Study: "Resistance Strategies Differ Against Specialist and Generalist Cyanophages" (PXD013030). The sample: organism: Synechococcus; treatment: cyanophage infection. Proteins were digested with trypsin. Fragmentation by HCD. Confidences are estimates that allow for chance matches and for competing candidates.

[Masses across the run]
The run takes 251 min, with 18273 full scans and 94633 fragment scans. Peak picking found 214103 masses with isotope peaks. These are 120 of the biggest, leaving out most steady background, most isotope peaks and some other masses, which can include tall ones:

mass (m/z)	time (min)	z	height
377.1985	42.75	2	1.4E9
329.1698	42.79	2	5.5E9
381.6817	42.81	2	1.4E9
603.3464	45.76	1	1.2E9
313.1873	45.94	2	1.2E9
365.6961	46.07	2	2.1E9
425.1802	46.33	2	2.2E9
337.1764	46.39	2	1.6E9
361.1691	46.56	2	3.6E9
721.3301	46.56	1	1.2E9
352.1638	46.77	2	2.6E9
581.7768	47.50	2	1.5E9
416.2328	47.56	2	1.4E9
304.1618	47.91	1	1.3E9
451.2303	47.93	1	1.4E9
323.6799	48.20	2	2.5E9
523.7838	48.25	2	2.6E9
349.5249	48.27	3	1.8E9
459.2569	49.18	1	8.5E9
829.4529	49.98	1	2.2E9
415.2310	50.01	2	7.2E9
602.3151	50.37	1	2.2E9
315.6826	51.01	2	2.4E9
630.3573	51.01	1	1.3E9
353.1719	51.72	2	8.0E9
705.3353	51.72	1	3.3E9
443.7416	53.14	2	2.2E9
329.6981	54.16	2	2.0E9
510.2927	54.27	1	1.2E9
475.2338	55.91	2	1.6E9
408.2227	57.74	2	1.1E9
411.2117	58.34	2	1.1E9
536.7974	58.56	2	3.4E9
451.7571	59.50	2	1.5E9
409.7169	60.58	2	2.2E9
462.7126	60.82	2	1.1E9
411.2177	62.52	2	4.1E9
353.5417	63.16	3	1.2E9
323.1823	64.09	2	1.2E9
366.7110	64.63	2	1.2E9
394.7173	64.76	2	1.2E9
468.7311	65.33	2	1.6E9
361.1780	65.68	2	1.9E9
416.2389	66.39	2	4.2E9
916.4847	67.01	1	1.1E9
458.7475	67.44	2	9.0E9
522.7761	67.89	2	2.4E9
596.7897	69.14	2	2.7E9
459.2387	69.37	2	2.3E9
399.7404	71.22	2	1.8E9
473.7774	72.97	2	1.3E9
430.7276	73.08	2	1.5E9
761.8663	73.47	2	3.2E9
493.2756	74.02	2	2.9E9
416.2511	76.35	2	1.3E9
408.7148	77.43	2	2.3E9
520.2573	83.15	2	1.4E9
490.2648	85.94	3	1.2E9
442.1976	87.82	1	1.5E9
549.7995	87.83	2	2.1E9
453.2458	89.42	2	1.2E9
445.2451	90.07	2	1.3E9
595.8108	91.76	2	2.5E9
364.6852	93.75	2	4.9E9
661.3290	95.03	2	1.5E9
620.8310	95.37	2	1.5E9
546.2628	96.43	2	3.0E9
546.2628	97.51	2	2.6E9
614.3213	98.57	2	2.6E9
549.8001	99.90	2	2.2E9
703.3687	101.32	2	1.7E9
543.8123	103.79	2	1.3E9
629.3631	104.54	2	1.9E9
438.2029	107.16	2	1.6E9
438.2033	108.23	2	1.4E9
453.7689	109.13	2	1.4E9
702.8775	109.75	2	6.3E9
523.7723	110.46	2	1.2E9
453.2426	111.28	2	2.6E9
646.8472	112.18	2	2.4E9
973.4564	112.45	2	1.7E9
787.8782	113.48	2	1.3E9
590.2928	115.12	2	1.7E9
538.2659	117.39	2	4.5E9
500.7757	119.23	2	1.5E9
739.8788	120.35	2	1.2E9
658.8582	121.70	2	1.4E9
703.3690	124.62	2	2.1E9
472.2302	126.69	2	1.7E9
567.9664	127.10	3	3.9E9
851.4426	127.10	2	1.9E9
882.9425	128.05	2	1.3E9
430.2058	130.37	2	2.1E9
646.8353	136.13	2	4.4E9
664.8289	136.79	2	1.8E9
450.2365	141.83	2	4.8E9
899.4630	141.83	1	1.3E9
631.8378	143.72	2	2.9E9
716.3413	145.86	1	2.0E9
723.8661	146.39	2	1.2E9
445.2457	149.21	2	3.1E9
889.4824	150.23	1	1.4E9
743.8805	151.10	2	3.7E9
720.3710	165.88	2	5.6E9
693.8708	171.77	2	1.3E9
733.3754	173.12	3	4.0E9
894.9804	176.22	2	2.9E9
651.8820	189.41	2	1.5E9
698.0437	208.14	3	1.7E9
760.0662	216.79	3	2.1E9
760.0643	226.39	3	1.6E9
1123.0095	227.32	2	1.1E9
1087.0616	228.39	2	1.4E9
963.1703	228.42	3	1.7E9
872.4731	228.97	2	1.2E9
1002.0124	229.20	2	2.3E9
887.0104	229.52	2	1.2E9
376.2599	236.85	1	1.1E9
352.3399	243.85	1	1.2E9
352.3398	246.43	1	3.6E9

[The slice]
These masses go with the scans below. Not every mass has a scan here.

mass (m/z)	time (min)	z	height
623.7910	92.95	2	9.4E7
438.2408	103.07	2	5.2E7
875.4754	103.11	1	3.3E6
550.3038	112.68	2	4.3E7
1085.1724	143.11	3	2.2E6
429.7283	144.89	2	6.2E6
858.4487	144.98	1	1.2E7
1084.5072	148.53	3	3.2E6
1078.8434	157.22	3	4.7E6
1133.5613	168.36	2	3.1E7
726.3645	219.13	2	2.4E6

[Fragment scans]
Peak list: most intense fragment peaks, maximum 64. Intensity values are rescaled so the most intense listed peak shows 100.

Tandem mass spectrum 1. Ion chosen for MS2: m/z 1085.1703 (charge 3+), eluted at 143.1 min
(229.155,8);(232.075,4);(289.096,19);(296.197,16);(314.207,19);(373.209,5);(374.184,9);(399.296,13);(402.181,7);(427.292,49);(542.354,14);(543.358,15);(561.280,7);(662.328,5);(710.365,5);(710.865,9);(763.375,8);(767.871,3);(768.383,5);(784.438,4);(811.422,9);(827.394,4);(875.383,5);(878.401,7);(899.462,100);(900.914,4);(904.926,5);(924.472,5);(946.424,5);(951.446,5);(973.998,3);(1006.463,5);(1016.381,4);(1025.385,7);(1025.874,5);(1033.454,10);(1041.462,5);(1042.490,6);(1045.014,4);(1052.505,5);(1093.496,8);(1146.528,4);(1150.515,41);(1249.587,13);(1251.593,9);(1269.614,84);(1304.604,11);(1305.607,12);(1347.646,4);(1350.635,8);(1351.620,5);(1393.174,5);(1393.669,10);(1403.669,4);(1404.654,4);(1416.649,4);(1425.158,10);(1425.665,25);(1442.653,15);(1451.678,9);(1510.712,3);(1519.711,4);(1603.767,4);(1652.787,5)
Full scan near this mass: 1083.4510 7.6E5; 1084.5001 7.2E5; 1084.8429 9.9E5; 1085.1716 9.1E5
Peak identities: y5 = 561.280 | y6 +T = 662.328 | y7 +T = 763.375 | y8 +D = 878.401 | y9 +Q = 1006.463 | y10 +S = 1093.496 | y11 +G = 1150.515 | y12 +V = 1249.587 | y13 +T = 1350.635 | y14 +T = 1451.678 | y17 2+ +PIM[+15.9949] = 904.926 | y27 2+ = 1425.158 | b2 +AC[+57.0215] = 232.075 | b3 +G = 289.096 | b4 +L = 402.181 | b8 = 811.422 | b14 = 1442.653 | b16 +PI = 1652.787 | y27-NH3 2+ = 1416.649 | b20-NH3 2+ = 1042.490 | a4 = 374.184 | y27 2+ M+1 = 1425.665
Peptide call: AC[+57.0215]GLPGVRPGTSC[+57.0215]EPIM[+15.9949]TTVGSQDTTGPMTR selected as M+3
Confidence in the match: near certain

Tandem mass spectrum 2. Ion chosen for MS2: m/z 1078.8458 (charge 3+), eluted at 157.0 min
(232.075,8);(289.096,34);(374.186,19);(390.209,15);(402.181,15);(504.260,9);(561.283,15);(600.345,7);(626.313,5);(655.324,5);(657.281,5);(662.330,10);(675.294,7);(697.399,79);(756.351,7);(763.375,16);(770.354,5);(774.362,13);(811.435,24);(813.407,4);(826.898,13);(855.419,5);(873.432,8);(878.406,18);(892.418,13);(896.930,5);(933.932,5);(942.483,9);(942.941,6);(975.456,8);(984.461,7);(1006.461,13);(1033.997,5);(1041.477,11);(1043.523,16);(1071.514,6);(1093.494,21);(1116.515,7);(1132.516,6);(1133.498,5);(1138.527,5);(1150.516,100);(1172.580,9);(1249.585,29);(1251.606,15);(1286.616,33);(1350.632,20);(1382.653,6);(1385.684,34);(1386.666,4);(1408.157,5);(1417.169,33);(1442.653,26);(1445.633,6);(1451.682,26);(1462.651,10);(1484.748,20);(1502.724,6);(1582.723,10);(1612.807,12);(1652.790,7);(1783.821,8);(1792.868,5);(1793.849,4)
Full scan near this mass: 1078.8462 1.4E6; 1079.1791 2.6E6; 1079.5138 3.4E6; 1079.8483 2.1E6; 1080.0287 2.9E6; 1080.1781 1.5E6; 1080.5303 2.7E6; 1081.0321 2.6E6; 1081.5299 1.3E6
Peak identities: y4 = 504.260 | y5 +G = 561.283 | y6 +T = 662.330 | y7 +T = 763.375 | y8 +D = 878.406 | y9 +Q = 1006.461 | y10 +S = 1093.494 | y11 +G = 1150.516 | y12 +V = 1249.585 | y13 +T = 1350.632 | y14 +T = 1451.682 | y15 +M = 1582.723 | y17 +PI = 1792.868 | y17 2+ = 896.930 | y19 2+ +C[+57.0215]E = 1041.477 | y27 2+ = 1417.169 | b2 +AC[+57.0215] = 232.075 | b3 +G = 289.096 | b4 +L = 402.181 | b7 +PGV = 655.324 | b14 = 1442.653 | b15 2+ +P = 770.354 | b16 +I = 1652.790 | b16 2+ = 826.898 | b17 +M = 1783.821 | b17 2+ = 892.418 | b18 2+ +T = 942.941 | b21 2+ +TVG = 1071.514 | y11-H2O = 1132.516 | y11-NH3 = 1133.498 | y27-H2O 2+ = 1408.157 | b18-H2O 2+ = 933.932 | b19-H2O 2+ = 984.461 | b20-H2O 2+ = 1033.997 | a4 = 374.186
Peptide call: AC[+57.0215]GLPGVRPGTSC[+57.0215]EPIMTTVGSQDTTGPMTR
Confidence in the match: near certain

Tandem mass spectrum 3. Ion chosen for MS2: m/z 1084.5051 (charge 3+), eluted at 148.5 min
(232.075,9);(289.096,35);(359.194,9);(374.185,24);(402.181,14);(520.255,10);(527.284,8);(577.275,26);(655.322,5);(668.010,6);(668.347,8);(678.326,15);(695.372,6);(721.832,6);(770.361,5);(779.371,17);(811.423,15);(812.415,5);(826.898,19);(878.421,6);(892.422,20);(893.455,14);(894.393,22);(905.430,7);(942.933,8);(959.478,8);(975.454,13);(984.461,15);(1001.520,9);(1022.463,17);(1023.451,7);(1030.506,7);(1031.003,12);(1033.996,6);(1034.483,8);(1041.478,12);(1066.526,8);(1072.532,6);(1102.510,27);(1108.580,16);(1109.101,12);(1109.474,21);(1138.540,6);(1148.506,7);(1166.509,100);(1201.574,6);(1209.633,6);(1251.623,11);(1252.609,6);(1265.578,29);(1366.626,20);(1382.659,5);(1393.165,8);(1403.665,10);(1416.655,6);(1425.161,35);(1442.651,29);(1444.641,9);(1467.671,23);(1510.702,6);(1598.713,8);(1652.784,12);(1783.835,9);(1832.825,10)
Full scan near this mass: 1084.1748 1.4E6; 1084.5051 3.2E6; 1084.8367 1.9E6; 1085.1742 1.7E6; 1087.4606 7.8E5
Peak identities: y4 = 520.255 | y5 +G = 577.275 | y6 +T = 678.326 | y7 +T = 779.371 | y8 +D = 894.393 | y9 +Q = 1022.463 | y11 +GS = 1166.509 | y12 +V = 1265.578 | y13 +T = 1366.626 | y14 +T = 1467.671 | y15 +M = 1598.713 | y27 2+ = 1425.161 | b2 +AC[+57.0215] = 232.075 | b3 +G = 289.096 | b4 +L = 402.181 | b7 +PGV = 655.322 | b8 +R = 811.423 | b14 = 1442.651 | b14 2+ = 721.832 | b15 2+ +P = 770.361 | b16 +I = 1652.784 | b16 2+ = 826.898 | b17 +M = 1783.835 | b17 2+ = 892.422 | b18 2+ +T = 942.933 | y11-CH4SO = 1102.510 | y11-H2O = 1148.506 | y12-CH4SO = 1201.574 | y27-CH4SO 2+ = 1393.165 | y27-NH3 2+ = 1416.655 | b19-H2O 2+ = 984.461 | b20-H2O 2+ = 1033.996 | b20-NH3 2+ = 1034.483 | a4 = 374.185 | int(TTVG) = 359.194
Peptide call: AC[+57.0215]GLPGVRPGTSC[+57.0215]EPIMTTVGSQDTTGPM[+15.9949]TR selected as M+1
Confidence in the match: very likely
Runners-up: AC[+57.0215]GLPGVRPGTSC[+57.0215]EPIMTTVGSQDTTGP[+15.9949]MTR selected as M+1, long shot
Localization is not certain.

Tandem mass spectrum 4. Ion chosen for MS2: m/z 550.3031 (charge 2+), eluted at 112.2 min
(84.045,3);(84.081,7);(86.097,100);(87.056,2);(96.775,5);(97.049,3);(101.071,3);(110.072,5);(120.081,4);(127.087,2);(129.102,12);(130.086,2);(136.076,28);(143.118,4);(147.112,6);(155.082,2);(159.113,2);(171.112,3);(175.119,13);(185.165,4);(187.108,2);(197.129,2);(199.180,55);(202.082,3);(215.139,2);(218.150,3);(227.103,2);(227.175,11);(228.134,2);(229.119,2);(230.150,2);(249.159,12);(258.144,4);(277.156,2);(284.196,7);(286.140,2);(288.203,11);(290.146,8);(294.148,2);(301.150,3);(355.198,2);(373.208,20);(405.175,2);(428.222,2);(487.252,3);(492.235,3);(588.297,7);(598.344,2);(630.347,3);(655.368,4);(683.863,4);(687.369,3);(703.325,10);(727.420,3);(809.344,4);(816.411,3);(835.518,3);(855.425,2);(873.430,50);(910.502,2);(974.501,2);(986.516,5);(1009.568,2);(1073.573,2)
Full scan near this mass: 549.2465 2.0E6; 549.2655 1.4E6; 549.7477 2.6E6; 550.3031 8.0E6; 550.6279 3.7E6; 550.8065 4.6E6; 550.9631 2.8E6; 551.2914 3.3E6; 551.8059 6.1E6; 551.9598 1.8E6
Peak identities: -
Peptide call: no reliable match

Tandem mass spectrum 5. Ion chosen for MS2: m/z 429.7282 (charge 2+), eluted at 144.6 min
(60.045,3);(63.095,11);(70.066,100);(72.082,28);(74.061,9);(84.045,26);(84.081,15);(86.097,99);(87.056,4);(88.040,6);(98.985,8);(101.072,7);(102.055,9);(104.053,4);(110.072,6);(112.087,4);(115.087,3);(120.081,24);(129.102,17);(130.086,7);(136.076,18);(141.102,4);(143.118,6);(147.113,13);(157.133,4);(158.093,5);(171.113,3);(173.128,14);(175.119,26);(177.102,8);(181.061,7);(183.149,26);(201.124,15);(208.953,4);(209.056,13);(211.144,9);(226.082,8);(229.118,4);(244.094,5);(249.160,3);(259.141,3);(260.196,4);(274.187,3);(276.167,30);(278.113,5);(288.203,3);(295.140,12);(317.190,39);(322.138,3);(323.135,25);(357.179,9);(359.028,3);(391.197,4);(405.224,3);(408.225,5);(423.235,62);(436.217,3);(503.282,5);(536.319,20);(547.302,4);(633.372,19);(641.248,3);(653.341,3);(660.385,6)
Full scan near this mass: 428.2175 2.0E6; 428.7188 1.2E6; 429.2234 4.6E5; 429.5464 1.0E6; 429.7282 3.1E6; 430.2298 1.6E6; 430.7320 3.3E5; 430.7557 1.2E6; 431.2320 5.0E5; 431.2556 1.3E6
Peak identities: y1 +R = 175.119 | y2 +T = 276.167 | y3 +F = 423.235 | y4 +L = 536.319 | y5 +P = 633.372 | y5 2+ = 317.190 | b2 +[-17.0265]-QN = 226.082 | b3 +P = 323.135 | b4 +L = 436.217 | y1-NH3 = 158.093 | y2-NH3 = 259.141 | y3-H2O = 405.224 | b2-NH3 = 209.056 | a1 = 84.045 | a3 = 295.140 | a4 = 408.225 | int(PL-CO) = 183.149 | int(PL) = 211.144 | Imm-P = 70.066 | Imm-T = 74.061 | Imm-L/I = 86.097 | Imm-N = 87.056 | Imm-Q = 101.072 | Imm-R-NH3 = 112.087 | Imm-F = 120.081
Peptide call: [-17.0265]-QNPLFTR
Confidence in the match: near certain

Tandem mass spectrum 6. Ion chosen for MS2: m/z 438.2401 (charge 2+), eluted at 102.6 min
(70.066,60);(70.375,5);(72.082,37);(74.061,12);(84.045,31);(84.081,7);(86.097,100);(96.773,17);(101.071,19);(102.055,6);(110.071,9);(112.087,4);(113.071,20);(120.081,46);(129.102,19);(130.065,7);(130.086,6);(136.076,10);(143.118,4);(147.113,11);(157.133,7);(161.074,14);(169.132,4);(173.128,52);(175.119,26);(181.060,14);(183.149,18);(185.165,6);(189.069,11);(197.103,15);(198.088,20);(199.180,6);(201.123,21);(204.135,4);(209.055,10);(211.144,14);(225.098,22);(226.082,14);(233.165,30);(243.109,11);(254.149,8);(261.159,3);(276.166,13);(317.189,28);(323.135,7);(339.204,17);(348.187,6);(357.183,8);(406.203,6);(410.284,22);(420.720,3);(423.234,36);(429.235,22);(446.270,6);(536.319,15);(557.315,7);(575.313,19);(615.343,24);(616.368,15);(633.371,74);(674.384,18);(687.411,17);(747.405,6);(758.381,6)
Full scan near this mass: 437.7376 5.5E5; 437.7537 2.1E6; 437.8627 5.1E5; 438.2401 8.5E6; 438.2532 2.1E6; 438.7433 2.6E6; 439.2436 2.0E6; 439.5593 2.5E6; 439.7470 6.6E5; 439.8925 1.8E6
Compared with scan 5, the neutral mass is about 17.02 Da heavier. Shared peaks include that scan's y1, y2, y3, y4, y5 and y5 2+. Moved by the same mass: that scan's b2 to 243.109.
Peak identities: y1 +R = 175.119 | y2 +T = 276.166 | y3 +F = 423.234 | y4 +L = 536.319 | y5 +P = 633.371 | y5 2+ = 317.189 | b2 +QN = 243.109 | b2-H2O = 225.098 | b2-NH3 = 226.082 | b3-NH3 = 323.135 | a1 = 101.071 | p-H2O 2+ = 429.235 | int(PL-CO) = 183.149 | int(PL) = 211.144 | int(LF-CO) = 233.165 | int(LF) = 261.159 | Imm-P = 70.066 | Imm-T = 74.061 | Imm-Q-NH3 = 84.045 | Imm-L/I = 86.097 | Imm-R-NH3 = 112.087 | Imm-F = 120.081
Peptide call: QNPLFTR
Confidence in the match: near certain

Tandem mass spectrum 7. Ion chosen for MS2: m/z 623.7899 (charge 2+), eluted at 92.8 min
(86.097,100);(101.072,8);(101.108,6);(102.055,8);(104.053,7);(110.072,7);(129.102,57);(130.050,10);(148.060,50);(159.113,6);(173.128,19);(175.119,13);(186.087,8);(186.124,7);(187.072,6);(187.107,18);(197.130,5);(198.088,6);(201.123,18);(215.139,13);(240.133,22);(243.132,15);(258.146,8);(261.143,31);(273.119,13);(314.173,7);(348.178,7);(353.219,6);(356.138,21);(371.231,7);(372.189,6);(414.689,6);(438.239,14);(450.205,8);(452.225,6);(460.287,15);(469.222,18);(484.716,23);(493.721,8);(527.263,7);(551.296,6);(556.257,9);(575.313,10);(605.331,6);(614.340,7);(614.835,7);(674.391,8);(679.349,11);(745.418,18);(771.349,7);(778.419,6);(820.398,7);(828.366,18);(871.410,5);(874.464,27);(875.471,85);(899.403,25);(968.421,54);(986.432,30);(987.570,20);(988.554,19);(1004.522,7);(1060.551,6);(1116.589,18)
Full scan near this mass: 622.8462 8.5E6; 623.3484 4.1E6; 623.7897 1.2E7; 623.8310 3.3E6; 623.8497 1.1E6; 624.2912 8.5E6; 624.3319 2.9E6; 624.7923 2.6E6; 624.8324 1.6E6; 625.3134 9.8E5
Peak identities: y1 +E = 148.060 | y2 +L = 261.143 | y3 +S = 348.178 | b3 +MSH = 356.138 | b4 +I = 469.222 | b5 +S = 556.257 | b8 +TGG = 771.349 | b9 +G = 828.366 | b9 2+ = 414.689 | b10 +A = 899.403 | b10 2+ = 450.205 | b11 +S = 986.432 | b11 2+ = 493.721 | y1-H2O = 130.050 | y2-H2O = 243.132 | b11-H2O = 968.421 | b11-H2O 2+ = 484.716 | a10 = 871.410 | int(IS-CO) = 173.128 | int(GGA) = 186.087 | int(IS) = 201.123 | int(TGGG) = 273.119 | Imm-L/I = 86.097 | Imm-E = 102.055 | Imm-M = 104.053 | Imm-H = 110.072
Peptide call: MSHISTGGGASLE
Confidence in the match: near certain

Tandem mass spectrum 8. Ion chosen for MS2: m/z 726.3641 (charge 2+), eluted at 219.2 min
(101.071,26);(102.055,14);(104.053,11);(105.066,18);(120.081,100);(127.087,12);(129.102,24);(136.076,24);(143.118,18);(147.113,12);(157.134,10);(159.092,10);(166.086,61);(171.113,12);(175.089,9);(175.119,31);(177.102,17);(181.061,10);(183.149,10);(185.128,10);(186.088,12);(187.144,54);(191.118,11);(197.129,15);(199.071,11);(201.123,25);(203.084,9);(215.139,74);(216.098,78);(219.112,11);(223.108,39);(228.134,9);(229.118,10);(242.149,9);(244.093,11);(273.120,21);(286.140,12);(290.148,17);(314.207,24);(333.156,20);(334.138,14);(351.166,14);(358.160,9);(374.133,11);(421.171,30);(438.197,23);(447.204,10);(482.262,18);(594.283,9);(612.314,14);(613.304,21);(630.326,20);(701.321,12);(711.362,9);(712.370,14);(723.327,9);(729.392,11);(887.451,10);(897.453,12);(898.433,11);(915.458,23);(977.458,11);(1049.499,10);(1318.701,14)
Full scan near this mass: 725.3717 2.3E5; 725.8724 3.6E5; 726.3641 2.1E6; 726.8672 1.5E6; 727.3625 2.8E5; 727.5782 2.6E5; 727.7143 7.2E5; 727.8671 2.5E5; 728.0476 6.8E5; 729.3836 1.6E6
Peak identities: y1 +F = 166.086 | y2 +G = 223.108 | y3 +Q = 351.166 | y4 +S = 438.197 | y6 +GV = 594.283 | y7 +E = 723.327 | b2 +TL = 215.139 | b3 +V = 314.207 | b6 +ANM = 630.326 | b7 +V = 729.392 | b9 +EG = 915.458 | y3-H2O = 333.156 | y3-NH3 = 334.138 | y4-NH3 = 421.171 | b2-H2O = 197.129 | b5-NH3 = 482.262 | b6-H2O = 612.314 | b6-NH3 = 613.304 | b7-NH3 = 712.370 | b9-H2O = 897.453 | b9-NH3 = 898.433 | a2 = 187.144 | int(VA-CO) = 143.118 | int(VA) = 171.113 | int(AN) = 186.088 | int(VE-CO) = 201.123 | int(SQ) = 216.098 | int(VE) = 229.118 | int(SQG) = 273.120 | int(VEG) = 286.140 | Imm-Q = 101.071 | Imm-E = 102.055 | Imm-M = 104.053 | Imm-F = 120.081
Peptide call: TLVANMVEGVSQGF
Confidence in the match: near certain

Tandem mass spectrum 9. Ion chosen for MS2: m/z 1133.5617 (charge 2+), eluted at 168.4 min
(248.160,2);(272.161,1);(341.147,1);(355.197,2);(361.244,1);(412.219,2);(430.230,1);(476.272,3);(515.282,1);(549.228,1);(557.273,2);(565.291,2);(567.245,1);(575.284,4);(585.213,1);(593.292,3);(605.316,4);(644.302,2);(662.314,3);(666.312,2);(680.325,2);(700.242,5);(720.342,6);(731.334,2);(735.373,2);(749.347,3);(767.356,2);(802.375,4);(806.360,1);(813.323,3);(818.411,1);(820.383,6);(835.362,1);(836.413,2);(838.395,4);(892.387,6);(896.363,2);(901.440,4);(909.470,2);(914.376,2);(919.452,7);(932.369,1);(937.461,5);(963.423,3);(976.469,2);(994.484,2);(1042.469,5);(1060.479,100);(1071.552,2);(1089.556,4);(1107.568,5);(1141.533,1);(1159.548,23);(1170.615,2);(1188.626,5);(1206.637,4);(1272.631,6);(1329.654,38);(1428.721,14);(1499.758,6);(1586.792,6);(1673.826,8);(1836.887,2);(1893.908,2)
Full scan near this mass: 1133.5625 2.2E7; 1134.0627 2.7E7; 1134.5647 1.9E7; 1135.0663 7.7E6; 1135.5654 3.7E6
Peak identities: y2 +TK = 248.160 | y3 +L = 361.244 | y4 +D = 476.272 | y5 +E = 605.316 | y16 = 1586.792 | y17 +S = 1673.826 | y18 +Y = 1836.887 | y19 +G = 1893.908 | b3 +GLT = 272.161 | b5 +TG = 430.230 | b6 +Y = 593.292 | b7 +S = 680.325 | b4-H2O = 355.197 | b5-H2O = 412.219 | b6-H2O = 575.284 | b7-H2O = 662.314
Peptide call: GLTTGYSEAVAIPSAGDAEDLTK
Confidence in the match: toss-up
Runners-up: GLTTGYESAVAIPSAGDAEDLTK, long shot
These differ by one swap of neighbours.

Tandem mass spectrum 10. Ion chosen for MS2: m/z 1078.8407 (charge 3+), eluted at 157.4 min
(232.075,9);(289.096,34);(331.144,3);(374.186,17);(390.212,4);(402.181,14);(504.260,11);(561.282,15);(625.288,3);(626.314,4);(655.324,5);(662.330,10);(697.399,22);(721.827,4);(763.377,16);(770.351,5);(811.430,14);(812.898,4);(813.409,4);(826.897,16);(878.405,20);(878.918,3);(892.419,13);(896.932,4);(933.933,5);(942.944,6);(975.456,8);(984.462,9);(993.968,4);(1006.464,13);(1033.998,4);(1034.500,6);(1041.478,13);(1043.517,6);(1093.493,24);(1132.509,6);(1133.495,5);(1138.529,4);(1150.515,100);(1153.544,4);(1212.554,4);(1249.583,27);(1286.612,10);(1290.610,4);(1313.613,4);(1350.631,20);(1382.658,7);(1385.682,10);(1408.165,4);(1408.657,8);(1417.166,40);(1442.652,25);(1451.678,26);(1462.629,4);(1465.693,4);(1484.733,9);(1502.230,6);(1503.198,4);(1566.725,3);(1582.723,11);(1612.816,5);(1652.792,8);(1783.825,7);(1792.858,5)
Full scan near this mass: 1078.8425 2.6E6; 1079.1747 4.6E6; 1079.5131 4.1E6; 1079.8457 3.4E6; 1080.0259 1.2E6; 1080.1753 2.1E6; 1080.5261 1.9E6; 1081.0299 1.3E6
Same precursor as scan 2 and at about the same time. Shared peaks include that scan's y12, y13, y14, y15, y17, y17 2+, y19 2+ and y27 2+.
Peak identities: y4 = 504.260 | y5 +G = 561.282 | y6 +T = 662.330 | y7 +T = 763.377 | y8 +D = 878.405 | y9 +Q = 1006.464 | y10 +S = 1093.493 | y11 +G = 1150.515 | y12 +V = 1249.583 | y13 +T = 1350.631 | y14 +T = 1451.678 | y15 +M = 1582.723 | y17 +PI = 1792.858 | y17 2+ = 896.932 | y19 2+ +C[+57.0215]E = 1041.478 | y23 2+ = 1212.554 | y27 2+ = 1417.166 | y29 2+ +GL = 1502.230 | b2 +AC[+57.0215] = 232.075 | b3 +G = 289.096 | b4 +L = 402.181 | b7 +PGV = 655.324 | b8 +R = 811.430 | b13 = 1313.613 | b14 +E = 1442.652 | b14 2+ = 721.827 | b15 2+ +P = 770.351 | b16 +I = 1652.792 | b16 2+ = 826.897 | b17 +M = 1783.825 | b17 2+ = 892.419 | b18 2+ +T = 942.944 | y11-H2O = 1132.509 | y11-NH3 = 1133.495 | y27-H2O 2+ = 1408.165 | y27-NH3 2+ = 1408.657 | b18-H2O 2+ = 933.933 | b19-H2O 2+ = 984.462 | b20-H2O 2+ = 1033.998 | a4 = 374.186 | int(C[+57.0215]GL) = 331.144 | b20-H2O 2+ M+1 = 1034.500
Peptide call: AC[+57.0215]GLPGVRPGTSC[+57.0215]EPIMTTVGSQDTTGPMTR
Confidence in the match: near certain

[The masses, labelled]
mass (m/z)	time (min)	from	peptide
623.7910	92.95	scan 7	MSHISTGGGASLE
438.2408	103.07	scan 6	QNPLFTR
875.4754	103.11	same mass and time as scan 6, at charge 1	QNPLFTR
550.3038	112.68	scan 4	not assigned
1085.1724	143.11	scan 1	AC[+57.0215]GLPGVRPGTSC[+57.0215]EPIM[+15.9949]TTVGSQDTTGPMTR selected as M+3
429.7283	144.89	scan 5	[-17.0265]-QNPLFTR
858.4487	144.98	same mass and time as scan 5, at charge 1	[-17.0265]-QNPLFTR
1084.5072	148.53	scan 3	AC[+57.0215]GLPGVRPGTSC[+57.0215]EPIMTTVGSQDTTGPM[+15.9949]TR selected as M+1 (site uncertain)
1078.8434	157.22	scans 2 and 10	AC[+57.0215]GLPGVRPGTSC[+57.0215]EPIMTTVGSQDTTGPMTR
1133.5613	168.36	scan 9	GLTTGYSEAVAIPSAGDAEDLTK (only a guess)
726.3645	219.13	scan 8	TLVANMVEGVSQGF